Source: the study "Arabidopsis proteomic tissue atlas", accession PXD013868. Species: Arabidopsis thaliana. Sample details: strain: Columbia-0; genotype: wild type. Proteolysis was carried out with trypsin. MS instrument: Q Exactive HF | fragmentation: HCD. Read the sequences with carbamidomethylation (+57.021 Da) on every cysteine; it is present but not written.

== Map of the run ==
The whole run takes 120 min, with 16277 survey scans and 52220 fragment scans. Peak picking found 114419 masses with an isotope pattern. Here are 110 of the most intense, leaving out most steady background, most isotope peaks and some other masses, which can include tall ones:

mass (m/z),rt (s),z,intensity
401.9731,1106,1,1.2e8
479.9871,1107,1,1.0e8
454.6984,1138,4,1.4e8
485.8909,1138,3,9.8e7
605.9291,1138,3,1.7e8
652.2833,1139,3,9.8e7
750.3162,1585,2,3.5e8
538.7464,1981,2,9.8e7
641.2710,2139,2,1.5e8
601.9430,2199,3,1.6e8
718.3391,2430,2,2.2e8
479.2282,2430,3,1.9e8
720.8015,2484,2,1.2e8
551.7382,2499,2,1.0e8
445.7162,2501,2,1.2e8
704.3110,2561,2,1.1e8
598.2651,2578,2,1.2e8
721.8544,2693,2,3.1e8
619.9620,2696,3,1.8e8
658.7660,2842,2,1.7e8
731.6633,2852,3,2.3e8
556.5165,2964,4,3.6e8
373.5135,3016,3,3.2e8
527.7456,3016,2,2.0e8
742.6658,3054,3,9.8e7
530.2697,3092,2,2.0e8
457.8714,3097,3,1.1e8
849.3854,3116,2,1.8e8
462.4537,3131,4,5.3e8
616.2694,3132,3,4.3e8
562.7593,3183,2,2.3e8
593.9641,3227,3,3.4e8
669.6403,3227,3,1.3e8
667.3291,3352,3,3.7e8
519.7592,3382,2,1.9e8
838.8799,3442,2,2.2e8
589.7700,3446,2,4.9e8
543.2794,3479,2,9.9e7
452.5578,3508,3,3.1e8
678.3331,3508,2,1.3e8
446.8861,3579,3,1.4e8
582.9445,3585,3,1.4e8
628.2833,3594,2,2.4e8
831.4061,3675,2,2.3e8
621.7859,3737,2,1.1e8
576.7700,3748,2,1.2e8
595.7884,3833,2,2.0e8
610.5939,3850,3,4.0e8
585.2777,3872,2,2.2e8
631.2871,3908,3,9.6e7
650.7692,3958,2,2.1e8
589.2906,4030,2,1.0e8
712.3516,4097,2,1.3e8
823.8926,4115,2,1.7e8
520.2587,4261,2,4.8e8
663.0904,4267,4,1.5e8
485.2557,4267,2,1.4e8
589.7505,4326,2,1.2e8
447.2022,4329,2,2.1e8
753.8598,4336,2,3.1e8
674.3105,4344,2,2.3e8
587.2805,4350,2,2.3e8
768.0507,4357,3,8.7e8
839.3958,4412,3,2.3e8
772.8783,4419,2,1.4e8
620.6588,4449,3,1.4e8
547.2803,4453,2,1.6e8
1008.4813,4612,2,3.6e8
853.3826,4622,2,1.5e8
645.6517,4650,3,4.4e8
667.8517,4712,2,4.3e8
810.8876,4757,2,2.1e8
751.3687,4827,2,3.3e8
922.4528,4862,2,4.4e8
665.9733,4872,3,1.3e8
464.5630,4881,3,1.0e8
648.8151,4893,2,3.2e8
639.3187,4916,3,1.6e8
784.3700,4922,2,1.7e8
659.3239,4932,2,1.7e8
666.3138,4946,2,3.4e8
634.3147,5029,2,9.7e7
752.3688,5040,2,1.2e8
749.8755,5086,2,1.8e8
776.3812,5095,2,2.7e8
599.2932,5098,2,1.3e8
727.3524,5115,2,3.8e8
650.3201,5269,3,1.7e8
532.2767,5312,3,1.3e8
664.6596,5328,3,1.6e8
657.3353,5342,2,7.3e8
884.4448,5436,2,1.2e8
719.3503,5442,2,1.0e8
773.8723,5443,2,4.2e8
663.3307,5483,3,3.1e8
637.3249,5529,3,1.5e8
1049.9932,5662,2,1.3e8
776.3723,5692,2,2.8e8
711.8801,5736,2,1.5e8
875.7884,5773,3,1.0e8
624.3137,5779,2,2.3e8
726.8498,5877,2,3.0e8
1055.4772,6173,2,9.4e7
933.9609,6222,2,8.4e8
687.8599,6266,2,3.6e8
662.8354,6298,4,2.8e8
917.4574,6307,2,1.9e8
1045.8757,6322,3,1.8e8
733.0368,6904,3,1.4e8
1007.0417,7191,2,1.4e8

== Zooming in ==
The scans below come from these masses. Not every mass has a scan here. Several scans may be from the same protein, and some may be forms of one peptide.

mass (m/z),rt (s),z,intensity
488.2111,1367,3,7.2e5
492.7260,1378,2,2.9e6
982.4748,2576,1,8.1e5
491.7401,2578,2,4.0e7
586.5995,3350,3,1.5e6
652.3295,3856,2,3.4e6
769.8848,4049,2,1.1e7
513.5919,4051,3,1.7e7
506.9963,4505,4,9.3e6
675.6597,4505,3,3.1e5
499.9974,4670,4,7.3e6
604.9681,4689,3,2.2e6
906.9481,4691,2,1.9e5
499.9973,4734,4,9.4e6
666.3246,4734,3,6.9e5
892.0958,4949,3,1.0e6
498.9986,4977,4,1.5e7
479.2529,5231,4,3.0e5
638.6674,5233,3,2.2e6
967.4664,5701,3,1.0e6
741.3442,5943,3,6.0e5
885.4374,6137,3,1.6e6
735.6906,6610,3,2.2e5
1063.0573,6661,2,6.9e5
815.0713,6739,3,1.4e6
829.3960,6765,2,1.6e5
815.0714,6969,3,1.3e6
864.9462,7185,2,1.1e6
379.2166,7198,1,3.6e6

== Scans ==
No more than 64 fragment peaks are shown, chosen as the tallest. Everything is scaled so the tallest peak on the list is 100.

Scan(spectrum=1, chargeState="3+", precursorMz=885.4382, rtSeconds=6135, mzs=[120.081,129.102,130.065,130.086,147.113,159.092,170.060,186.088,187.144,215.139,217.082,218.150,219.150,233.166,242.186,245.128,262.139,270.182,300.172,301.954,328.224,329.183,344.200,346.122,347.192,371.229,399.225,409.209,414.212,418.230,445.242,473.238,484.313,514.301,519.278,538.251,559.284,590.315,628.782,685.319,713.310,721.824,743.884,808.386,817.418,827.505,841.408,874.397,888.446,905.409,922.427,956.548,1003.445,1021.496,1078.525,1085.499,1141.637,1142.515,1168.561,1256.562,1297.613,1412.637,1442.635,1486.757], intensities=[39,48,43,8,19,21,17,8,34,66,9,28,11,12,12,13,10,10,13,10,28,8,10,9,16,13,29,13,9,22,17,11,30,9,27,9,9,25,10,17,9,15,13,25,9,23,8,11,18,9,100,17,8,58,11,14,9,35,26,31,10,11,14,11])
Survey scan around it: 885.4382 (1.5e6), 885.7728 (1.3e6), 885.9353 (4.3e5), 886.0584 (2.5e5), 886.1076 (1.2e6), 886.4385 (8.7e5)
Peptide call: IKLEPFVEGQTDEFVNW(diox)ATAEAK - 90%
From: hypothetical protein (At4g39150, A0A384LIF6)
Matched peaks:
| m/z | ion |
|---|---|
| 120.081 | imm F |
| 129.102 | y1-H2O |
| 130.086 | y1-NH3 |
| 147.113 | y1 |
| 159.092 | imm W |
| 186.088 | internal GQ |
| 217.082 | internal TD |
| 218.150 | y2 |
| 242.186 | b2 |
| 245.128 | internal PF |
| 329.183 | y3-H2O |
| 344.200 | internal PFV |
| 346.122 | internal TDE |
| 347.192 | y3 |
| 371.229 | internal KLE |
| 418.230 | y4 |
| 473.238 | internal EPFV |
| 484.313 | b4 |
| 519.278 | y5 |
| 590.315 | y6 |
| 743.884 | b13 2+ |
| 808.386 | y7 |
| 817.418 | b14 2+ |
| 827.505 | b7 |
| 905.409 | y8-NH3 |
| 922.427 | y8 |
| 956.548 | b8 |
| 1021.496 | y9 |
| 1141.637 | b10 |
| 1168.561 | y10 |
| 1297.613 | y11 |
| 1412.637 | y12 |
| 1486.757 | b13 |

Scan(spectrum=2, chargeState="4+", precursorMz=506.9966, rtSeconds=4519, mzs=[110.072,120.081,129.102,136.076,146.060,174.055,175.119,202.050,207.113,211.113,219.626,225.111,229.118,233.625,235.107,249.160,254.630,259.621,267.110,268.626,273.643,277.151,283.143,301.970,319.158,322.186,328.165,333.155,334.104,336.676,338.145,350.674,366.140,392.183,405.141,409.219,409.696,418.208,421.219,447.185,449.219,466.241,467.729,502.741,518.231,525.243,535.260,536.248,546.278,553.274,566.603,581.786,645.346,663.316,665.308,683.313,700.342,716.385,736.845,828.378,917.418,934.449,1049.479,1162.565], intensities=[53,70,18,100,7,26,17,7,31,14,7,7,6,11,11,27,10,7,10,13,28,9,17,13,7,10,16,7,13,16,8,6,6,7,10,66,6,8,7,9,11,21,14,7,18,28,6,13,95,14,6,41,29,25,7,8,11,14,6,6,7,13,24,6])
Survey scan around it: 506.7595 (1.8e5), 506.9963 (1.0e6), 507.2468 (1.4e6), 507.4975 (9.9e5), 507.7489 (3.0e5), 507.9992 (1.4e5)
Peptide call: KAEHSFYLDW(diox)AVHSFR - 90%
From: 5-methyltetrahydropteroyltriglutamate--homocysteine methyltransferase 2 (MS2, Q9SRV5)
Matched peaks:
| m/z | ion |
|---|---|
| 110.072 | imm H |
| 120.081 | imm F |
| 136.076 | imm Y |
| 175.119 | y1 |
| 207.113 | internal SF-CO |
| 225.111 | b4-NH3 2+ |
| 229.118 | internal LD |
| 233.625 | b4 2+ |
| 235.107 | internal SF |
| 267.110 | internal EH |
| 268.626 | b5-NH3 2+ |
| 273.643 | y4 2+ |
| 322.186 | y2 |
| 334.104 | internal DW(diox) |
| 338.145 | internal AEH |
| 350.674 | b6 2+ |
| 392.183 | internal YLD |
| 405.141 | internal DW(diox)A |
| 409.219 | y3 |
| 447.185 | internal LDW(diox) |
| 449.219 | b4-NH3 |
| 466.241 | b4 |
| 467.729 | y7 2+ |
| 502.741 | parent-NH3 4+ |
| 525.243 | y8 2+ |
| 535.260 | b5-H2O |
| 536.248 | b5-NH3 |
| 546.278 | y4 |
| 553.274 | b5 |
| 581.786 | y9 2+ |
| 645.346 | y5 |
| 663.316 | y10 2+ |
| 683.313 | b6-NH3 |
| 700.342 | b6 |
| 716.385 | y6 |
| 736.845 | y11 2+ |
| 917.418 | y7-NH3 |
| 934.449 | y7 |
| 1049.479 | y8 |
| 1162.565 | y9 |

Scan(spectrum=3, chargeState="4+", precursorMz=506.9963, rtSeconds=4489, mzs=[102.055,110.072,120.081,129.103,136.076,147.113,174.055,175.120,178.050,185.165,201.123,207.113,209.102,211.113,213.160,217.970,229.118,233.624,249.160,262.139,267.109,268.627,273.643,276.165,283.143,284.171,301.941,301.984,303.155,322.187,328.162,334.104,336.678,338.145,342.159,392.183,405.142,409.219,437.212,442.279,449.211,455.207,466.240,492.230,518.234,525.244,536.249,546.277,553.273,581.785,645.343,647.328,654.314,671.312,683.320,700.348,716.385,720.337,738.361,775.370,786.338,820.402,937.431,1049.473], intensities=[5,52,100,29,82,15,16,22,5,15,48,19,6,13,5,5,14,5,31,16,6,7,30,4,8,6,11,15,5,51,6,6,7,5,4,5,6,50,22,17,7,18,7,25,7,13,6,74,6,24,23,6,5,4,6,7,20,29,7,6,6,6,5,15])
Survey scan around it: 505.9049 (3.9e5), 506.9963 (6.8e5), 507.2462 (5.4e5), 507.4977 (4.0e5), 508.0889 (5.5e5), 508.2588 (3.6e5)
Same precursor as scan 2. Shared peaks include that scan's y3, y4, y4 2+, y5, y6, y8, y8 2+ and y9 2+.
Peptide call: KAEHSFYLDW(diox)AVHSFR - 90%
From: 5-methyltetrahydropteroyltriglutamate--homocysteine methyltransferase 2 (MS2, Q9SRV5)
Matched peaks:
| m/z | ion |
|---|---|
| 102.055 | imm E |
| 110.072 | imm H |
| 120.081 | imm F |
| 136.076 | imm Y |
| 175.120 | y1 |
| 201.123 | internal LD-CO |
| 229.118 | internal LD |
| 233.624 | b4 2+ |
| 267.109 | internal EH |
| 268.627 | b5-NH3 2+ |
| 273.643 | y4 2+ |
| 322.187 | y2 |
| 334.104 | internal DW(diox) |
| 338.145 | internal AEH |
| 342.159 | b6-NH3 2+ |
| 392.183 | internal YLD |
| 405.142 | internal DW(diox)A |
| 409.219 | y3 |
| 449.211 | b4-NH3 |
| 466.240 | b4 |
| 525.244 | y8 2+ |
| 536.249 | b5-NH3 |
| 546.277 | y4 |
| 553.273 | b5 |
| 581.785 | y9 2+ |
| 645.343 | y5 |
| 654.314 | y10-H2O 2+ |
| 683.320 | b6-NH3 |
| 716.385 | y6 |
| 1049.473 | y8 |

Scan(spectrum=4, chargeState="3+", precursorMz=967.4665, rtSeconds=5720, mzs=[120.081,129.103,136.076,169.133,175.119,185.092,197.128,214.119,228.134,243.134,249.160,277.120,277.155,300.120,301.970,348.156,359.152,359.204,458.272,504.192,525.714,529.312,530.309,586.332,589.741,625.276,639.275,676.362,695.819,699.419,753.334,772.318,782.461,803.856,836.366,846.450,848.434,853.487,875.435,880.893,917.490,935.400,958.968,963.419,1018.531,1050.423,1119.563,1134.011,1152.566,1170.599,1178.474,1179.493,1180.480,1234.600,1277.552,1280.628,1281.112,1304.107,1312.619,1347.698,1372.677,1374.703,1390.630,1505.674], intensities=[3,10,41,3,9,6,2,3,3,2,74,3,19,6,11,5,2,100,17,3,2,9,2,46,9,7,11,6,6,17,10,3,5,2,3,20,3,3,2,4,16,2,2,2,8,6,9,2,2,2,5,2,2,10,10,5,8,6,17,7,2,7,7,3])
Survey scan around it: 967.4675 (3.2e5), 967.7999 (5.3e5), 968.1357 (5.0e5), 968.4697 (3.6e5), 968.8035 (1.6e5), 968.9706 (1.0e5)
Peptide call: YIPSN(deam)TFSHYDQVLDTTAM(ox)LGAVPSR - 70% or YIPSNTFSHYDQ(deam)VLDTTAM(ox)LGAVPSR - 25%
The fragments leave the site open.
From: 5-methyltetrahydropteroyltriglutamate--homocysteine methyltransferase 2 (MS2, Q9SRV5)
Matched peaks, assuming the first:
| m/z | ion |
|---|---|
| 120.081 | imm F |
| 136.076 | imm Y |
| 169.133 | internal VP-CO |
| 175.119 | y1 |
| 185.092 | internal PS |
| 197.128 | internal VP |
| 228.134 | internal QV |
| 249.160 | a2 |
| 277.155 | b2 |
| 300.120 | internal PSN(deam) |
| 359.204 | y3 |
| 458.272 | y4 |
| 529.312 | y5 |
| 586.332 | y6 |
| 699.419 | y7 |
| 846.450 | y8 |
| 853.487 | y9-CH4SO |
| 917.490 | y9 |
| 1018.531 | y10 |
| 1234.600 | y12 |
| 1280.628 | y24-CH4SO 2+ |
| 1304.107 | y24-NH3 2+ |
| 1312.619 | y24 2+ |
| 1347.698 | y13 |

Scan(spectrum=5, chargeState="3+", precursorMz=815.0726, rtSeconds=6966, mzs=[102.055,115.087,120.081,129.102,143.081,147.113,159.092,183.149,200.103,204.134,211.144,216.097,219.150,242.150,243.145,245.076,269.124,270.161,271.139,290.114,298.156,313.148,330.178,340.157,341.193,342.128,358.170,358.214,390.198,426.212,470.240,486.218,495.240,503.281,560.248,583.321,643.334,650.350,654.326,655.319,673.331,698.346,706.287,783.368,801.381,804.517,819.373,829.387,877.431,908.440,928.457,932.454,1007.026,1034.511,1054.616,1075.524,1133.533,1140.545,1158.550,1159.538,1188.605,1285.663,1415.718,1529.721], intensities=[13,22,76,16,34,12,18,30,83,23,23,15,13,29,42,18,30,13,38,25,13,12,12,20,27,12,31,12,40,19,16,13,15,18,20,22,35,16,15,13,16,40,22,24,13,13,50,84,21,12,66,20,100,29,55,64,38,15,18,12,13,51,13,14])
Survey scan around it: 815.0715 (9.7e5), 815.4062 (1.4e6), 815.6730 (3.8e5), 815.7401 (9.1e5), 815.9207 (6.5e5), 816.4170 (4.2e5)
Peptide call: AAGASW(ox)IQLDEPLFVMDLEGHK - 90%
From: 5-methyltetrahydropteroyltriglutamate--homocysteine methyltransferase 2 (MS2, Q9SRV5)
Matched peaks:
| m/z | ion |
|---|---|
| 102.055 | imm E |
| 115.087 | a2 |
| 120.081 | imm F |
| 129.102 | y1-H2O |
| 143.081 | b2 |
| 147.113 | y1 |
| 159.092 | imm W |
| 183.149 | internal PL-CO |
| 200.103 | b3 |
| 211.144 | internal PL |
| 216.097 | internal GAS |
| 242.150 | internal IQ |
| 243.145 | a4 |
| 245.076 | internal DE |
| 271.139 | b4 |
| 290.114 | internal SW(ox) |
| 330.178 | a5 |
| 340.157 | b5-H2O |
| 341.193 | y3 |
| 342.128 | internal DEP |
| 358.170 | b5 |
| 358.214 | internal PLF |
| 470.240 | y4 |
| 486.218 | internal QLDE |
| 560.248 | b6 |
| 583.321 | y5 |
| 643.334 | y11 2+ |
| 655.319 | b7-H2O |
| 673.331 | b7 |
| 698.346 | y6 |
| 783.368 | b8-H2O |
| 801.381 | b8 |
| 829.387 | y7 |
| 877.431 | y15-NH3 2+ |
| 928.457 | y8 |
| 1034.511 | y17-H2O 2+ |
| 1075.524 | y9 |
| 1140.545 | b11-H2O |
| 1158.550 | b11 |
| 1188.605 | y10 |
| 1285.663 | y11 |
| 1529.721 | y13 |

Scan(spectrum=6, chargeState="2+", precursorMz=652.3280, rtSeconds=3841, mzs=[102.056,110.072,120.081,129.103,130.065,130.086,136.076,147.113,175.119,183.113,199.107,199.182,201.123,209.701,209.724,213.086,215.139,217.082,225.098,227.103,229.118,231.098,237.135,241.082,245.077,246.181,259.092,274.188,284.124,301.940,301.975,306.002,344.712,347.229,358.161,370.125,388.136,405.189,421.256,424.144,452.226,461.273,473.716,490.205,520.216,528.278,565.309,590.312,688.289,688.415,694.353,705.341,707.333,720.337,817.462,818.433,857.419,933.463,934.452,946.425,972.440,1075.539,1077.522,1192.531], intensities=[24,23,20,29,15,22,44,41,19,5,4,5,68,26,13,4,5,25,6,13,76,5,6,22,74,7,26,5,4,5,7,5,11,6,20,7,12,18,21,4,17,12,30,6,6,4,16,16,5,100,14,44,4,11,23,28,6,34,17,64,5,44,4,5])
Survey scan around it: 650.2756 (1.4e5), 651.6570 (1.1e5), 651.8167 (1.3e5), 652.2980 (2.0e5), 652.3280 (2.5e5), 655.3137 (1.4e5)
Peptide call: VEEEEPAVFVR - 99%
From: DExH-box ATP-dependent RNA helicase DExH7, chloroplastic (At1g58060, F4I9Q5)
Matched peaks:
| m/z | ion |
|---|---|
| 102.056 | imm E |
| 120.081 | imm F |
| 175.119 | y1 |
| 201.123 | a2 |
| 229.118 | b2 |
| 274.188 | y2 |
| 344.712 | y6 2+ |
| 358.161 | b3 |
| 370.125 | internal EEE-H2O |
| 388.136 | internal EEE |
| 421.256 | y3 |
| 688.415 | y6 |
| 817.462 | y7 |
| 1075.539 | y9 |

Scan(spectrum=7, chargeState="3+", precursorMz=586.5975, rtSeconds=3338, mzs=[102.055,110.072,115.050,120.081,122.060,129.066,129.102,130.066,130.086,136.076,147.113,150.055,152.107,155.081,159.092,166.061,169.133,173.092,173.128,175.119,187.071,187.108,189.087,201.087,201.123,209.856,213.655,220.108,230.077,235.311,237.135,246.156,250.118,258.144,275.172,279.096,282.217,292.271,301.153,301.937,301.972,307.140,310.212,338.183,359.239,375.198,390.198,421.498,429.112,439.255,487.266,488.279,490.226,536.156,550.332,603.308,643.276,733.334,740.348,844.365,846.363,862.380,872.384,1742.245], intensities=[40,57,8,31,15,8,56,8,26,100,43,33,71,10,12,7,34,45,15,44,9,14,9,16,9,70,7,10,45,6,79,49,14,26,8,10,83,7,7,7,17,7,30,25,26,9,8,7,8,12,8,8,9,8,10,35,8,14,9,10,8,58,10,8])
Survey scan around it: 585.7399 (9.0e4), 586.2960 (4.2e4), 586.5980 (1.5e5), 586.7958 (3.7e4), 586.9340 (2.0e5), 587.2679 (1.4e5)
Peptide call: TSSESSLSDFLNDEAR - 65%
From: RING-type domain-containing protein (AN1_LOCUS24685, A0A654G7X8), if the peptide is right
Matched peaks:
| m/z | ion |
|---|---|
| 102.055 | imm E |
| 120.081 | imm F |
| 175.119 | y1 |
| 189.087 | b2 |
| 246.156 | y2 |
| 375.198 | y3 |
| 490.226 | y4 |
| 733.334 | y13-NH3 2+ |

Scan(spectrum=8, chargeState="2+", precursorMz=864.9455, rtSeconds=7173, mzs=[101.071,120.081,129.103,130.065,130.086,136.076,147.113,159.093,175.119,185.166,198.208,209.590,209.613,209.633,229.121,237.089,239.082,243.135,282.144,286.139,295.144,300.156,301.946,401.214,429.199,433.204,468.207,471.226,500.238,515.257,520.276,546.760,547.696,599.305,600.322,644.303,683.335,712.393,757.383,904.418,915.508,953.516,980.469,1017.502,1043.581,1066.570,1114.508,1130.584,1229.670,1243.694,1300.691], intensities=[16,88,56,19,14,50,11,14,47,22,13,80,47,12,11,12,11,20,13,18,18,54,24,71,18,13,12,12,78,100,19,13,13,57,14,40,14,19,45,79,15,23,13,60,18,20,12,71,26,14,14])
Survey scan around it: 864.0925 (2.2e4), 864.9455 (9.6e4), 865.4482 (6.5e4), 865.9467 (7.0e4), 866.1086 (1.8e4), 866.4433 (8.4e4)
Peptide call: DAIEAVLLM(ox)IENPER - 99%
From: UDP-D-apiose/UDP-D-xylose synthase 1 (AXS1, Q9ZUY6) (or a close relative)
Matched peaks:
| m/z | ion |
|---|---|
| 175.119 | y1 |
| 243.135 | internal IE |
| 282.144 | b3-H2O |
| 300.156 | b3 |
| 401.214 | y3 |
| 429.199 | b4 |
| 500.238 | b5 |
| 515.257 | y4 |
| 599.305 | b6 |
| 644.303 | y5 |
| 712.393 | b7 |
| 757.383 | y6 |
| 904.418 | y7 |
| 1017.502 | y8 |
| 1130.584 | y9 |
| 1229.670 | y10 |
| 1300.691 | y11 |

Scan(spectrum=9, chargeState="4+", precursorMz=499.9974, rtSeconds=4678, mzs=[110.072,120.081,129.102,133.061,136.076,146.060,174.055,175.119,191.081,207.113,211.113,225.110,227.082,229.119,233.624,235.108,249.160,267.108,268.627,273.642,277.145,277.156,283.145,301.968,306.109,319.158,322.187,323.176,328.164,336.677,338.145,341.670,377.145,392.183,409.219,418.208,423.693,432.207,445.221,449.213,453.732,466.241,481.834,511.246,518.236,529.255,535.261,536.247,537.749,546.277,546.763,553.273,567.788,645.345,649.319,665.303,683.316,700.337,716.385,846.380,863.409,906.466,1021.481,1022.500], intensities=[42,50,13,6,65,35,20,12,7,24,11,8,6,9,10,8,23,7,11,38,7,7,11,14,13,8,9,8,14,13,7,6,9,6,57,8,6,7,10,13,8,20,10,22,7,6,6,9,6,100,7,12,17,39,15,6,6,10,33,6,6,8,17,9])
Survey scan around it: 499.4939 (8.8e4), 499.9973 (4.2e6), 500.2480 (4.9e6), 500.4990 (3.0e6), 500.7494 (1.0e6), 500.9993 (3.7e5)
Compared with scan 3, the neutral mass is about 28.00 Da lighter. Shared peaks include that scan's b5, y1, y2, y3, y4, y4 2+, y5 and y6. Moved by the same mass, divided by the ion's charge: that scan's y8 to 1021.481, y8 2+ to 511.246, y9 2+ to 567.788.
Peptide call: KAEHSFYLDW(kyn)AVHSFR - 90%
From: 5-methyltetrahydropteroyltriglutamate--homocysteine methyltransferase 2 (MS2, Q9SRV5)
Matched peaks:
| m/z | ion |
|---|---|
| 110.072 | imm H |
| 120.081 | imm F |
| 136.076 | imm Y |
| 175.119 | y1 |
| 207.113 | internal SF-CO |
| 225.110 | b4-NH3 2+ |
| 229.119 | internal LD |
| 233.624 | b4 2+ |
| 235.108 | internal SF |
| 249.160 | internal YL-CO |
| 267.108 | internal EH |
| 268.627 | b5-NH3 2+ |
| 273.642 | y4 2+ |
| 277.156 | internal YL |
| 306.109 | internal DW(kyn) |
| 322.187 | y2 |
| 323.176 | y5 2+ |
| 338.145 | internal AEH |
| 341.670 | b6-H2O 2+ |
| 377.145 | internal DW(kyn)A |
| 392.183 | internal YLD |
| 409.219 | y3 |
| 423.693 | b7-NH3 2+ |
| 432.207 | b7 2+ |
| 445.221 | y7-NH3 2+ |
| 449.213 | b4-NH3 |
| 453.732 | y7 2+ |
| 466.241 | b4 |
| 511.246 | y8 2+ |
| 529.255 | y4-NH3 |
| 535.261 | b5-H2O |
| 536.247 | b5-NH3 |
| 537.749 | b9-NH3 2+ |
| 546.277 | y4 |
| 553.273 | b5 |
| 567.788 | y9 2+ |
| 645.345 | y5 |
| 649.319 | y10 2+ |
| 683.316 | b6-NH3 |
| 700.337 | b6 |
| 716.385 | y6 |
| 846.380 | b7-NH3 |
| 863.409 | b7 |
| 906.466 | y7 |
| 1021.481 | y8 |

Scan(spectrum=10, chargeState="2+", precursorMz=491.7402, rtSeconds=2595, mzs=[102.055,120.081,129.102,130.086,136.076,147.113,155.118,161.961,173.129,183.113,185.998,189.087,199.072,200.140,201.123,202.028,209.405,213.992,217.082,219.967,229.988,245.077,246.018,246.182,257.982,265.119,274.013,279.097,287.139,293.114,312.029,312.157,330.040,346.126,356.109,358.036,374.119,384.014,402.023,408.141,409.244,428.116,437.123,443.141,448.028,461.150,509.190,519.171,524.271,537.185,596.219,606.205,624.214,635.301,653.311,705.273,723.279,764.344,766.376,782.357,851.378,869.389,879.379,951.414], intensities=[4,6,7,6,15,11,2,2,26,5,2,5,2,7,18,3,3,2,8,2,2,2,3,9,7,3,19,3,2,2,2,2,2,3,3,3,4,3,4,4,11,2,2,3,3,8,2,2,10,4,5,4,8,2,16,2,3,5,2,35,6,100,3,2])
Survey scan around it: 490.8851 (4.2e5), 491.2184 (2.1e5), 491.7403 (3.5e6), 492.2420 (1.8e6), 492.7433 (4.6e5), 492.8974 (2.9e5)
Peptide call: ISEEDYVK - 99%
From: 5-methyltetrahydropteroyltriglutamate--homocysteine methyltransferase 2 (MS2, Q9SRV5)
Matched peaks:
| m/z | ion |
|---|---|
| 102.055 | imm E |
| 129.102 | y1-H2O |
| 130.086 | y1-NH3 |
| 136.076 | imm Y |
| 147.113 | y1 |
| 173.129 | a2 |
| 183.113 | b2-H2O |
| 189.087 | internal SE-CO |
| 199.072 | internal SE-H2O |
| 201.123 | b2 |
| 217.082 | internal SE |
| 245.077 | internal ED |
| 246.182 | y2 |
| 279.097 | internal DY |
| 312.157 | b3-H2O |
| 346.126 | internal SEE |
| 356.109 | internal EED-H2O |
| 374.119 | internal EED |
| 408.141 | internal EDY |
| 409.244 | y3 |
| 461.150 | internal SEED |
| 524.271 | y4 |
| 537.185 | internal EEDY |
| 635.301 | y5-H2O |
| 653.311 | y5 |
| 764.344 | y6-H2O |
| 782.357 | y6 |
| 851.378 | y7-H2O |
| 869.389 | y7 |

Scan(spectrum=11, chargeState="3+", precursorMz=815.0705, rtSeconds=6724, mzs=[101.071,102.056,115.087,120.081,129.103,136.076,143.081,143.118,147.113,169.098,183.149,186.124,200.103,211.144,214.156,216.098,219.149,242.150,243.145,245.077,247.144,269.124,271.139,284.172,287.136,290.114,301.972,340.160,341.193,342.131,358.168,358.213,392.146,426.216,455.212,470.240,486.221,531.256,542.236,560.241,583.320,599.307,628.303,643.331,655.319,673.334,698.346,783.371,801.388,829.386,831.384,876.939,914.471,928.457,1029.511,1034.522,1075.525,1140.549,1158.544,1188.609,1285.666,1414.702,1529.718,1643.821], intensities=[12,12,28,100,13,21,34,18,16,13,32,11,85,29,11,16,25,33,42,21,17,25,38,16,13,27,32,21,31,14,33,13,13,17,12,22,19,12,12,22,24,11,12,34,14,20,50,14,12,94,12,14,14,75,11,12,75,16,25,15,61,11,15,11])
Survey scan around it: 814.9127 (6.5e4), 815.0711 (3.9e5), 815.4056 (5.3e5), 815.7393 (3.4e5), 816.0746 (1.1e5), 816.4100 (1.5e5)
Same precursor as scan 5, but 4 min earlier. Shared peaks include that scan's y6, y7, y8, y9, y10, y11, y11 2+ and y13.
Peptide call: AAGASW(ox)IQLDEPLFVMDLEGHK - 99%
From: 5-methyltetrahydropteroyltriglutamate--homocysteine methyltransferase 2 (MS2, Q9SRV5)
Matched peaks:
| m/z | ion |
|---|---|
| 101.071 | imm Q |
| 102.056 | imm E |
| 115.087 | a2 |
| 120.081 | imm F |
| 129.103 | y1-H2O |
| 143.081 | b2 |
| 147.113 | y1 |
| 183.149 | internal PL-CO |
| 200.103 | b3 |
| 211.144 | internal PL |
| 214.156 | internal IQ-CO |
| 216.098 | internal GAS |
| 219.149 | internal FV-CO |
| 242.150 | internal IQ |
| 243.145 | a4 |
| 245.077 | internal DE |
| 247.144 | internal FV |
| 271.139 | b4 |
| 284.172 | y2 |
| 287.136 | internal AGAS |
| 290.114 | internal SW(ox) |
| 340.160 | b5-H2O |
| 341.193 | y3 |
| 342.131 | internal DEP |
| 358.168 | b5 |
| 358.213 | internal PLF |
| 455.212 | internal LDEP |
| 470.240 | y4 |
| 486.221 | internal QLDE |
| 531.256 | internal SW(ox)IQ |
| 542.236 | b6-H2O |
| 560.241 | b6 |
| 583.320 | y5 |
| 643.331 | y11 2+ |
| 655.319 | b7-H2O |
| 673.334 | b7 |
| 698.346 | y6 |
| 783.371 | b8-H2O |
| 801.388 | b8 |
| 829.386 | y7 |
| 876.939 | y15-H2O 2+ |
| 914.471 | b9 |
| 928.457 | y8 |
| 1029.511 | b10 |
| 1034.522 | y17-H2O 2+ |
| 1075.525 | y9 |
| 1158.544 | b11 |
| 1188.609 | y10 |
| 1285.666 | y11 |
| 1414.702 | y12 |
| 1529.718 | y13 |

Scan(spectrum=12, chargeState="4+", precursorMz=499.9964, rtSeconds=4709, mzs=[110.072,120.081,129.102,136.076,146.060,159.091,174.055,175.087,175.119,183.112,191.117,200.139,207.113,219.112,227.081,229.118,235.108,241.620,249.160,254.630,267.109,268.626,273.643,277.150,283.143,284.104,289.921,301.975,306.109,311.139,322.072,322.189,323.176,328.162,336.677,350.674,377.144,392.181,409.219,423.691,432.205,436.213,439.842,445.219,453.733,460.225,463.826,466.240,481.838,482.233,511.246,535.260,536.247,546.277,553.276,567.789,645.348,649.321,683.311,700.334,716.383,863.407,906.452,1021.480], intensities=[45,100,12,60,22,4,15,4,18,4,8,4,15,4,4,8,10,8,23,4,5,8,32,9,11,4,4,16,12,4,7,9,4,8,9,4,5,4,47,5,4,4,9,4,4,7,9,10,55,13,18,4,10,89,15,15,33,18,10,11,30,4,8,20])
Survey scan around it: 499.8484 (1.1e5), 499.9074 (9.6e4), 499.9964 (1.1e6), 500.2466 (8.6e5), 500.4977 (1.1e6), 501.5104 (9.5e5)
Same precursor as scan 9. Shared peaks include scan 9's y5 2+, y6, y7, y7 2+, y8, y8 2+, y9 2+ and y10 2+.
Peptide call: KAEHSFYLDW(kyn)AVHSFR - 90%
From: 5-methyltetrahydropteroyltriglutamate--homocysteine methyltransferase 2 (MS2, Q9SRV5)
Matched peaks:
| m/z | ion |
|---|---|
| 110.072 | imm H |
| 120.081 | imm F |
| 136.076 | imm Y |
| 159.091 | imm W |
| 175.119 | y1 |
| 183.112 | b2-NH3 |
| 200.139 | b2 |
| 207.113 | internal SF-CO |
| 229.118 | internal LD |
| 235.108 | internal SF |
| 267.109 | internal EH |
| 268.626 | b5-NH3 2+ |
| 273.643 | y4 2+ |
| 283.143 | internal FY-CO |
| 306.109 | internal DW(kyn) |
| 311.139 | internal FY |
| 322.189 | y2 |
| 323.176 | y5 2+ |
| 350.674 | b6 2+ |
| 377.144 | internal DW(kyn)A |
| 392.181 | internal YLD |
| 409.219 | y3 |
| 423.691 | b7-NH3 2+ |
| 432.205 | b7 2+ |
| 445.219 | y7-NH3 2+ |
| 453.733 | y7 2+ |
| 466.240 | b4 |
| 482.233 | y11 3+ |
| 511.246 | y8 2+ |
| 535.260 | b5-H2O |
| 536.247 | b5-NH3 |
| 546.277 | y4 |
| 553.276 | b5 |
| 567.789 | y9 2+ |
| 645.348 | y5 |
| 649.321 | y10 2+ |
| 683.311 | b6-NH3 |
| 700.334 | b6 |
| 716.383 | y6 |
| 863.407 | b7 |
| 906.452 | y7 |
| 1021.480 | y8 |

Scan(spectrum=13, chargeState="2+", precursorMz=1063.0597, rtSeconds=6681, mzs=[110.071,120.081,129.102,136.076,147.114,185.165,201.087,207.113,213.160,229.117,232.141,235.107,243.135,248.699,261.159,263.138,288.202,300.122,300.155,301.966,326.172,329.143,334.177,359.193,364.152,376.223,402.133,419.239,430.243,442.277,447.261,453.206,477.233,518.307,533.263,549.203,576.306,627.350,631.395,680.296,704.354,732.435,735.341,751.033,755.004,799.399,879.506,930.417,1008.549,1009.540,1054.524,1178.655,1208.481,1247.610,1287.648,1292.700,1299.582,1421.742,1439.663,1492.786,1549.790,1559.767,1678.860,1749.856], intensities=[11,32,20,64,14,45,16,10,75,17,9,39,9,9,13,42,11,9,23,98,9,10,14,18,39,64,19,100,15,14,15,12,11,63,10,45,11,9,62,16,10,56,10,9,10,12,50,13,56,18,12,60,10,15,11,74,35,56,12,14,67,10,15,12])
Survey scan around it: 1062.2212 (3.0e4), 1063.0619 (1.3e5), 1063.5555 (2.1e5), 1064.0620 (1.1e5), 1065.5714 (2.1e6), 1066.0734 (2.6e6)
Peptide call: LVYAEGAENGLEFTIVRPF - 99%
From: UDP-D-apiose/UDP-D-xylose synthase 1 (AXS1, Q9ZUY6) (or a close relative)
Matched peaks:
| m/z | ion |
|---|---|
| 120.081 | imm F |
| 136.076 | imm Y |
| 185.165 | a2 |
| 201.087 | internal AE |
| 207.113 | internal YA-CO |
| 213.160 | b2 |
| 235.107 | internal YA |
| 243.135 | internal LE |
| 263.138 | y2 |
| 300.155 | internal GLE |
| 329.143 | internal AEGA |
| 334.177 | internal VYA |
| 364.152 | internal YAE |
| 376.223 | b3 |
| 419.239 | y3 |
| 447.261 | b4 |
| 518.307 | y4 |
| 576.306 | b5 |
| 631.395 | y5 |
| 704.354 | b7 |
| 732.435 | y6 |
| 879.506 | y7 |
| 930.417 | b9-NH3 |
| 1008.549 | y8 |
| 1054.524 | parent-NH3 2+ |
| 1178.655 | y10 |
| 1292.700 | y11 |
| 1421.742 | y12 |
| 1492.786 | y13 |
| 1549.790 | y14 |
| 1678.860 | y15 |
| 1749.856 | y16 |

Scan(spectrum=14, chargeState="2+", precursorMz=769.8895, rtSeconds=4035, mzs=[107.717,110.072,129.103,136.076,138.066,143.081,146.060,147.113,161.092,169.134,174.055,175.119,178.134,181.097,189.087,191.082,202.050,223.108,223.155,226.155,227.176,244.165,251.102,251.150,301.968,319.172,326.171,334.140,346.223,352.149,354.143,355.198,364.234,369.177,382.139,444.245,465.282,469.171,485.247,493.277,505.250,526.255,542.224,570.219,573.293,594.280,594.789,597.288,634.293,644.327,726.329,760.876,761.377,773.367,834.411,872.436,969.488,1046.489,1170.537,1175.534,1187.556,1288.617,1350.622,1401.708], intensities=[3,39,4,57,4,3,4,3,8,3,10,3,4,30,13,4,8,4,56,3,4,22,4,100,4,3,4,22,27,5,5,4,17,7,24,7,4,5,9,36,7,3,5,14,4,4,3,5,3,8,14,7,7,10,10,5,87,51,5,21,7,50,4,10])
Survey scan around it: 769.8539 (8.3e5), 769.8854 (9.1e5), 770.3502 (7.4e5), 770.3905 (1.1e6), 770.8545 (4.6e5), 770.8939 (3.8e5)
Peptide call: HLLEPDTVEWSGR - 90%
From: UDP-D-apiose/UDP-D-xylose synthase 1 (AXS1, Q9ZUY6)
Matched peaks:
| m/z | ion |
|---|---|
| 110.072 | imm H |
| 175.119 | y1 |
| 223.155 | a2 |
| 227.176 | internal LL |
| 251.150 | b2 |
| 319.172 | y3 |
| 346.223 | b3-H2O |
| 364.234 | b3 |
| 465.282 | a4 |
| 493.277 | b4 |
| 505.250 | y4 |
| 634.293 | y5 |
| 760.876 | parent-H2O 2+ |
| 761.377 | parent-NH3 2+ |
| 834.411 | y7 |
| 1046.489 | y9 |
| 1175.534 | y10 |
| 1288.617 | y11 |
| 1401.708 | y12 |

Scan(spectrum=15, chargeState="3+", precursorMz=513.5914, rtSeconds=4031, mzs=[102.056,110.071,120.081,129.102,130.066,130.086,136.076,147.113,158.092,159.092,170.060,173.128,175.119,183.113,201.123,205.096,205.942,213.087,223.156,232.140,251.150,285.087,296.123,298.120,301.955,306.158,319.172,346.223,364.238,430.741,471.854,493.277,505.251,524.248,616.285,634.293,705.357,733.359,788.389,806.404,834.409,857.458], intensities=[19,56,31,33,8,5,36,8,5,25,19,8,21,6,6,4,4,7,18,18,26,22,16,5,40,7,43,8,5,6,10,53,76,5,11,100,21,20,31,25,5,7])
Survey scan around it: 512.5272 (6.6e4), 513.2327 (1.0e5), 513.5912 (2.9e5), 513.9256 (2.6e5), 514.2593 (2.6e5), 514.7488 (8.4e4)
Same neutral mass as scan 14, at another charge and at about the same time. Recurring here: scan 14's b2, b3, b4, y1, y3, y4, y5 and y7.
Peptide call: HLLEPDTVEWSGR - 99%
From: UDP-D-apiose/UDP-D-xylose synthase 1 (AXS1, Q9ZUY6)
Matched peaks:
| m/z | ion |
|---|---|
| 102.056 | imm E |
| 110.071 | imm H |
| 158.092 | y1-NH3 |
| 159.092 | imm W |
| 173.128 | internal TV-CO |
| 175.119 | y1 |
| 183.113 | internal TV-H2O |
| 201.123 | internal TV |
| 213.087 | internal PD |
| 223.156 | a2 |
| 232.140 | y2 |
| 251.150 | b2 |
| 319.172 | y3 |
| 346.223 | b3-H2O |
| 364.238 | b3 |
| 493.277 | b4 |
| 505.251 | y4 |
| 616.285 | y5-H2O |
| 634.293 | y5 |
| 705.357 | b6 |
| 733.359 | y6 |
| 788.389 | b7-H2O |
| 806.404 | b7 |
| 834.409 | y7 |

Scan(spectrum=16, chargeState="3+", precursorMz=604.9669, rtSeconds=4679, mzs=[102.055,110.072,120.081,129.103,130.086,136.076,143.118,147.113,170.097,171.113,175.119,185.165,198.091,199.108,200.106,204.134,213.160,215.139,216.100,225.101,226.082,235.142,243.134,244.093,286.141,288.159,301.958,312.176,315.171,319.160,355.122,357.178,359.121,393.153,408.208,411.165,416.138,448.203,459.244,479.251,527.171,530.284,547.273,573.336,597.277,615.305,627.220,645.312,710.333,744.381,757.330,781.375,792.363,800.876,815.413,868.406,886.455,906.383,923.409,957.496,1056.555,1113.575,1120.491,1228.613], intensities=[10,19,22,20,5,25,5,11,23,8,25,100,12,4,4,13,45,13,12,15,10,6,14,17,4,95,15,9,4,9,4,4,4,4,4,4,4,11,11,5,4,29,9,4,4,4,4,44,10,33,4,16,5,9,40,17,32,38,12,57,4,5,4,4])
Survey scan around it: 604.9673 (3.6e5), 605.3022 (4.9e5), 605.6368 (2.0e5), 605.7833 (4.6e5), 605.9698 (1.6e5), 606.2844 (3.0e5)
Peptide call: VLENEDGVAAAVDAFHR - 99%
From: Sterol 3-beta-glucosyltransferase UGT80B1 (UGT80B1, Q9XIG1)
Matched peaks:
| m/z | ion |
|---|---|
| 102.055 | imm E |
| 110.072 | imm H |
| 120.081 | imm F |
| 143.118 | internal VA-CO |
| 171.113 | internal VA |
| 175.119 | y1 |
| 185.165 | a2 |
| 213.160 | b2 |
| 215.139 | internal LE-CO |
| 216.100 | internal EN-CO |
| 226.082 | internal EN-H2O |
| 243.134 | internal LE |
| 244.093 | internal EN |
| 286.141 | internal AVD |
| 312.176 | y2 |
| 357.178 | internal LEN |
| 359.121 | internal NED |
| 408.208 | y7 2+ |
| 459.244 | y3 |
| 479.251 | y9 2+ |
| 530.284 | y4 |
| 645.312 | y5 |
| 744.381 | y6 |
| 757.330 | b7 |
| 792.363 | y15-NH3 2+ |
| 800.876 | y15 2+ |
| 815.413 | y7 |
| 886.455 | y8 |
| 957.496 | y9 |
| 1056.555 | y10 |
| 1113.575 | y11 |
| 1228.613 | y12 |

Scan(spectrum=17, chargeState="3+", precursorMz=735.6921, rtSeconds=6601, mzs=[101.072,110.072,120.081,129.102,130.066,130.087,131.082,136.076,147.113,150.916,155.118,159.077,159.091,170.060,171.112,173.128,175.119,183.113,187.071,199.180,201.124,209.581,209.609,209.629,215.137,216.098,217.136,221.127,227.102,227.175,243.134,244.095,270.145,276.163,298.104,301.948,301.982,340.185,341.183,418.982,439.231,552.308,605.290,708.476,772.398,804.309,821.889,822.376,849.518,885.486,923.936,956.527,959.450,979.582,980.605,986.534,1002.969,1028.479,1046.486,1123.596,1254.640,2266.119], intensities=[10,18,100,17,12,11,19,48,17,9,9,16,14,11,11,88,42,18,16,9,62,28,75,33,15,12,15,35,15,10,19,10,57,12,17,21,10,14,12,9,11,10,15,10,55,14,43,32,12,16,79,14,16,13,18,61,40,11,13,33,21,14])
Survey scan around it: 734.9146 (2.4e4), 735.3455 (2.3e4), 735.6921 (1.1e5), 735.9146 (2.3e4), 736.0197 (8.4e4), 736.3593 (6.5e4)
Peptide call: LSSAGFGEAMMHTIGYIYTR - 90%
From: a variant or close relative of hypothetical protein (At4g39150, A0A384LIF6)
Matched peaks:
| m/z | ion |
|---|---|
| 110.072 | imm H |
| 120.081 | imm F |
| 131.082 | internal SA-CO |
| 136.076 | imm Y |
| 159.077 | internal SA |
| 171.112 | internal IG |
| 173.128 | a2 |
| 175.119 | y1 |
| 183.113 | b2-H2O |
| 187.071 | internal GE |
| 201.124 | b2 |
| 215.137 | internal TI |
| 216.098 | internal SAG |
| 270.145 | b3-H2O |
| 276.163 | y2 |
| 341.183 | b4-H2O |
| 439.231 | y3 |
| 552.308 | y4 |
| 772.398 | y6 |
| 821.889 | y14 2+ |
| 885.486 | y7 |
| 923.936 | y16 2+ |
| 959.450 | y17 2+ |
| 986.534 | y8 |
| 1002.969 | y18 2+ |
| 1046.486 | y19 2+ |
| 1123.596 | y9 |
| 1254.640 | y10 |

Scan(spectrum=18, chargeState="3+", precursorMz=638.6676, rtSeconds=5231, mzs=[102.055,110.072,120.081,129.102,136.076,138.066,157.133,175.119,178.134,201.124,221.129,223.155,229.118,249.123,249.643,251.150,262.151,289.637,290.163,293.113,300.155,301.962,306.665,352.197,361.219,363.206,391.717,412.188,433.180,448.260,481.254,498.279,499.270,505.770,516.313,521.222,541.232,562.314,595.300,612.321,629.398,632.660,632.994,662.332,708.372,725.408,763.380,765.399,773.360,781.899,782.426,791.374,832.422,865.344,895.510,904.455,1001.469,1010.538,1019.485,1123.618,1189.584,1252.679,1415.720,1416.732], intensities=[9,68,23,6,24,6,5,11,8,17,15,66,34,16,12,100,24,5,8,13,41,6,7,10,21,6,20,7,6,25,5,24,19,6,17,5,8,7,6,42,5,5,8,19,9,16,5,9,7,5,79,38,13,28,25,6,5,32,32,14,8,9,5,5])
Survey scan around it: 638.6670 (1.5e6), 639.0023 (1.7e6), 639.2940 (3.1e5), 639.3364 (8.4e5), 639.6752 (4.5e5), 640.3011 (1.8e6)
Peptide call: HLTFYELDLGLNHVSR - 99%
From: Spliceosome-associated protein 130 A (SAP130A, P0DKL4)
Matched peaks:
| m/z | ion |
|---|---|
| 102.055 | imm E |
| 110.072 | imm H |
| 120.081 | imm F |
| 136.076 | imm Y |
| 175.119 | y1 |
| 201.124 | internal LD-CO |
| 221.129 | internal TF-CO |
| 223.155 | a2 |
| 229.118 | internal LD |
| 249.123 | internal TF |
| 249.643 | y4 2+ |
| 251.150 | b2 |
| 262.151 | y2 |
| 293.113 | internal YE |
| 306.665 | y5 2+ |
| 352.197 | b3 |
| 361.219 | y3 |
| 363.206 | y6 2+ |
| 391.717 | y7 2+ |
| 412.188 | internal TFY |
| 448.260 | y8 2+ |
| 481.254 | b4-H2O |
| 498.279 | y4 |
| 499.270 | b4 |
| 505.770 | y9 2+ |
| 521.222 | internal YELD |
| 541.232 | internal TFYE |
| 562.314 | y10 2+ |
| 595.300 | b10 2+ |
| 612.321 | y5 |
| 632.660 | parent-H2O 3+ |
| 632.994 | parent-NH3 3+ |
| 662.332 | b5 |
| 708.372 | y12 2+ |
| 725.408 | y6 |
| 763.380 | a6 |
| 765.399 | y7-NH3 |
| 773.360 | b6-H2O |
| 781.899 | y13 2+ |
| 782.426 | y7 |
| 791.374 | b6 |
| 832.422 | y14 2+ |
| 895.510 | y8 |
| 904.455 | b7 |
| 1001.469 | b8-H2O |
| 1010.538 | y9 |
| 1019.485 | b8 |
| 1123.618 | y10 |
| 1189.584 | b10 |
| 1252.679 | y11 |
| 1415.720 | y12 |
| 1416.732 | b12 |

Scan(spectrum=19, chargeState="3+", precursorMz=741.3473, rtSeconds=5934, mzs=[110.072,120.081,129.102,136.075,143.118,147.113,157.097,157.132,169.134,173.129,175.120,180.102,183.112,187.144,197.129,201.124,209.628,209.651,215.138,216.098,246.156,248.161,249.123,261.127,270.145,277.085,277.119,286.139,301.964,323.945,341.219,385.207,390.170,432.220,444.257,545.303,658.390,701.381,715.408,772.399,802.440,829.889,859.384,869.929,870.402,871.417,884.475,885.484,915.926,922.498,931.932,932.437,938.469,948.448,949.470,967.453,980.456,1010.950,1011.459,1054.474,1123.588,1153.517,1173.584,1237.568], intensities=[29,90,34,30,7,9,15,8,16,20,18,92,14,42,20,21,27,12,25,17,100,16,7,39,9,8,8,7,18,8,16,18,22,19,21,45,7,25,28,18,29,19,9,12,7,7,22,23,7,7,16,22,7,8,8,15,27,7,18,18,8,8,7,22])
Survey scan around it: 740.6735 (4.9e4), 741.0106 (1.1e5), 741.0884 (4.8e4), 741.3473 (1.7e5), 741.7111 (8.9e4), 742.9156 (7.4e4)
Peptide call: LSSAGFGEAMM(ox)HTIGYIYTR picked at isotope +1 - 50% or LSSAGFGEAM(ox)MHTIGYIYTR picked at isotope +1 - 35%
The fragments leave the site open.
From: a variant or close relative of hypothetical protein (At4g39150, A0A384LIF6)
Matched peaks, assuming the first:
| m/z | ion |
|---|---|
| 110.072 | imm H |
| 120.081 | imm F |
| 136.075 | imm Y |
| 173.129 | a2 |
| 175.120 | y1 |
| 183.112 | b2-H2O |
| 201.124 | b2 |
| 216.098 | internal SAG |
| 270.145 | b3-H2O |
| 772.399 | y6 |
| 829.889 | y14 2+ |
| 885.484 | y7 |
| 931.932 | y16 2+ |
| 932.437 | y16 2+ M+1 |
| 967.453 | y17 2+ |
| 1054.474 | y19 2+ |
| 1123.588 | y9 |

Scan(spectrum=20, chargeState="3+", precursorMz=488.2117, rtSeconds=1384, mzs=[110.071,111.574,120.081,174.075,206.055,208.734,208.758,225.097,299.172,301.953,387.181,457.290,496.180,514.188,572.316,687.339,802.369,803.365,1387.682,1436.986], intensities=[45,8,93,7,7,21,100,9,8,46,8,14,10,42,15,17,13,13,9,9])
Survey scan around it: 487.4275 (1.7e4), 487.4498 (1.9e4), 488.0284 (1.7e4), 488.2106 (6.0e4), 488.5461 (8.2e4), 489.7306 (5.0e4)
Peptide call: HSSDSFDDDGRPK - 99%
From: Amino acid permease 5 (AAP5, Q8GUM3)
Matched peaks:
| m/z | ion |
|---|---|
| 110.071 | imm H |
| 120.081 | imm F |
| 225.097 | b2 |
| 457.290 | y4 |
| 496.180 | b5-H2O |
| 514.188 | b5 |
| 572.316 | y5 |
| 687.339 | y6 |
| 802.369 | y7 |

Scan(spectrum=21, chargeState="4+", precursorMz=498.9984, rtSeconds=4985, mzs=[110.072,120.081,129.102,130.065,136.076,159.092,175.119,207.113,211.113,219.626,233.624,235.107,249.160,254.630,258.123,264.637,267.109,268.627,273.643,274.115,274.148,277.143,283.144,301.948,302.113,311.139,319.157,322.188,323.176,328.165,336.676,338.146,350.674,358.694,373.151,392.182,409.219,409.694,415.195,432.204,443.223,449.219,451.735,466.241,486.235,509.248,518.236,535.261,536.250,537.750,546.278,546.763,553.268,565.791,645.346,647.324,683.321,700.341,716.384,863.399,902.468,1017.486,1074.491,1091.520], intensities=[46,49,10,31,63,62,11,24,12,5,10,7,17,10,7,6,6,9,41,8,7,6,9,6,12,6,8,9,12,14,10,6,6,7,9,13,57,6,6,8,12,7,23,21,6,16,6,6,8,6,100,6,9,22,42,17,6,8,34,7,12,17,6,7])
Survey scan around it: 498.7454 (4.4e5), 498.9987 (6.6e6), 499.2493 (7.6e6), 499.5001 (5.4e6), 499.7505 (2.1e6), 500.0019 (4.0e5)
Against scan 12, the neutral mass is about 3.99 Da lighter. Shared peaks include that scan's y1, y2, y3, y4, y4 2+, y5, y5 2+ and y6. Moved by the same mass, divided by the ion's charge: that scan's y7 to 902.468, y7 2+ to 451.735, y8 to 1017.486, y8 2+ to 509.248, y9 2+ to 565.791.
Peptide call: KAEHSFYLDWAVHSFR - 98%
From: 5-methyltetrahydropteroyltriglutamate--homocysteine methyltransferase 2 (MS2, Q9SRV5)
Matched peaks:
| m/z | ion |
|---|---|
| 110.072 | imm H |
| 120.081 | imm F |
| 136.076 | imm Y |
| 159.092 | imm W |
| 175.119 | y1 |
| 207.113 | internal SF-CO |
| 233.624 | b4 2+ |
| 235.107 | internal SF |
| 258.123 | internal WA |
| 264.637 | y4-H2O 2+ |
| 267.109 | internal EH |
| 268.627 | b5-NH3 2+ |
| 273.643 | y4 2+ |
| 277.143 | b5 2+ |
| 283.144 | internal FY-CO |
| 302.113 | internal DW |
| 311.139 | internal FY |
| 322.188 | y2 |
| 323.176 | y5 2+ |
| 338.146 | internal AEH |
| 350.674 | b6 2+ |
| 358.694 | y6 2+ |
| 373.151 | internal DWA |
| 392.182 | internal YLD |
| 409.219 | y3 |
| 415.195 | internal LDW |
| 432.204 | b7 2+ |
| 443.223 | y7-NH3 2+ |
| 449.219 | b4-NH3 |
| 451.735 | y7 2+ |
| 466.241 | b4 |
| 486.235 | internal LDWA |
| 509.248 | y8 2+ |
| 535.261 | b5-H2O |
| 536.250 | b5-NH3 |
| 537.750 | b9-NH3 2+ |
| 546.278 | y4 |
| 553.268 | b5 |
| 565.791 | y9 2+ |
| 645.346 | y5 |
| 647.324 | y10 2+ |
| 683.321 | b6-NH3 |
| 700.341 | b6 |
| 716.384 | y6 |
| 863.399 | b7 |
| 902.468 | y7 |
| 1017.486 | y8 |
| 1074.491 | b9-NH3 |
| 1091.520 | b9 |

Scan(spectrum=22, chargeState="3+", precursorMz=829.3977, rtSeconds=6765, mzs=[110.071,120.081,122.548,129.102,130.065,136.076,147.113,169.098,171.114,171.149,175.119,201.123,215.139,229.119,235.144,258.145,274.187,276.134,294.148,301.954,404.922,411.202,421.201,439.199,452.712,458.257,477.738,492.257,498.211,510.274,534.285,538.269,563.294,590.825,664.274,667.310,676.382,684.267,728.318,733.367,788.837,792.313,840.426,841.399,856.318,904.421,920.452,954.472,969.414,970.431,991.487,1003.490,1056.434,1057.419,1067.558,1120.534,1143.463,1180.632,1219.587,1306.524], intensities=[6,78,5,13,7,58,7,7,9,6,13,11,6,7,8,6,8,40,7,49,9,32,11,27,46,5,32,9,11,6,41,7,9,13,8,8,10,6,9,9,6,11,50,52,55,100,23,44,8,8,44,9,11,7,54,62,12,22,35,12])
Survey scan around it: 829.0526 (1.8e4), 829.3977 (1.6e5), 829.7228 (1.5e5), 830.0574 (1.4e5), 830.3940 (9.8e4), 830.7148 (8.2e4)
Peptide call: HAM(ox)DLSGLLLLYSSLGDADGM(diox)MK - 45% or HAM(ox)DLSGLLLLYSSLGDADGMM(diox)K - 40%
The fragments leave the site open.
From: Coatomer subunit beta'-1 (At1g79990, Q9CAA0)
Matched peaks, assuming the first:
| m/z | ion |
|---|---|
| 110.071 | imm H |
| 129.102 | y1-H2O |
| 136.076 | imm Y |
| 147.113 | y1 |
| 258.145 | internal LSG |
| 421.201 | b8 2+ |
| 477.738 | b9 2+ |
| 498.211 | y4 |
| 534.285 | b10 2+ |
| 590.825 | b11 2+ |
| 684.267 | y6 |
| 841.399 | b8 |
| 856.318 | y8 |
| 954.472 | b9 |
| 969.414 | y9 |
| 1056.434 | y10 |
| 1067.558 | b10 |
| 1143.463 | y11 |
| 1180.632 | b11 |
| 1306.524 | y12 |

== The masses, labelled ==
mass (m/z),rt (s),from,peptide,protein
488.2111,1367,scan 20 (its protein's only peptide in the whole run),HSSDSFDDDGRPK,AAP5 (rests on one peptide)
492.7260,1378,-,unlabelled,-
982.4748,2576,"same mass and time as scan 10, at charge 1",ISEEDYVK,MS2
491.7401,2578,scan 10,ISEEDYVK,MS2
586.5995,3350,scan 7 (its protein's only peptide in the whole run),TSSESSLSDFLNDEAR (uncertain),"RING-type domain-containing protein (A0A654G7X8), if the peptide is right (rests on one peptide)"
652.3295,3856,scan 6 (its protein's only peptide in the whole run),VEEEEPAVFVR,At1g58060 (rests on one peptide)
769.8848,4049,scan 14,HLLEPDTVEWSGR,AXS1
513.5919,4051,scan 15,HLLEPDTVEWSGR,AXS1
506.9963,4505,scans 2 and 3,KAEHSFYLDW(diox)AVHSFR,MS2
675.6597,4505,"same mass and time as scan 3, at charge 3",KAEHSFYLDW(diox)AVHSFR,MS2
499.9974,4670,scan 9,KAEHSFYLDW(kyn)AVHSFR,MS2
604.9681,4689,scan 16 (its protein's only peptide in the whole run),VLENEDGVAAAVDAFHR,UGT80B1 (rests on one peptide)
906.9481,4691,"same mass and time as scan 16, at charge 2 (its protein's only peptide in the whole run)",VLENEDGVAAAVDAFHR,UGT80B1 (rests on one peptide)
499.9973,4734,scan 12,KAEHSFYLDW(kyn)AVHSFR,MS2
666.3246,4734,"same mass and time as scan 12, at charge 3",KAEHSFYLDW(kyn)AVHSFR,MS2
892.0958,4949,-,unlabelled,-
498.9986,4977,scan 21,KAEHSFYLDWAVHSFR,MS2
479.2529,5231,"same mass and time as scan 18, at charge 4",HLTFYELDLGLNHVSR,SAP130A
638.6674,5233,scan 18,HLTFYELDLGLNHVSR,SAP130A
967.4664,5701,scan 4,YIPSN(deam)TFSHYDQVLDTTAM(ox)LGAVPSR (site uncertain),MS2
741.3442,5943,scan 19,LSSAGFGEAMM(ox)HTIGYIYTR picked at isotope +1 (site uncertain),a variant or close relative of hypothetical protein (A0A384LIF6)
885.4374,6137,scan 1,IKLEPFVEGQTDEFVNW(diox)ATAEAK,hypothetical protein (A0A384LIF6)
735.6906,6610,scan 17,LSSAGFGEAMMHTIGYIYTR,a variant or close relative of hypothetical protein (A0A384LIF6)
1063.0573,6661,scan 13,LVYAEGAENGLEFTIVRPF,AXS1 (or a close relative)
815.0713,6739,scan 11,AAGASW(ox)IQLDEPLFVMDLEGHK,MS2
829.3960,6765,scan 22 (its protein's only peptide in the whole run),HAM(ox)DLSGLLLLYSSLGDADGM(diox)MK (site uncertain),At1g79990 (rests on one peptide)
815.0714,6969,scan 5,AAGASW(ox)IQLDEPLFVMDLEGHK,MS2
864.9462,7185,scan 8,DAIEAVLLM(ox)IENPER,AXS1 (or a close relative)
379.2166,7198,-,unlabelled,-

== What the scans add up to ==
- Scans 1, 17 and 19: 2 peptides of hypothetical protein (At4g39150, A0A384LIF6) or of its close relatives.
- Scans 2, 3, 4, 5, 9, 10, 11, 12 and 21: 4 peptides of 5-methyltetrahydropteroyltriglutamate--homocysteine methyltransferase 2 (MS2, Q9SRV5). These scans cover residues 56-81, 197-218, 458-465 and 617-632 of its 765 residues.
- Scans 8, 13, 14 and 15: 3 peptides of UDP-D-apiose/UDP-D-xylose synthase 1 (AXS1, Q9ZUY6). These scans cover residues 57-69, 195-213 and 267-281 of its 389 residues. 2 of the peptides could also come from a close relative.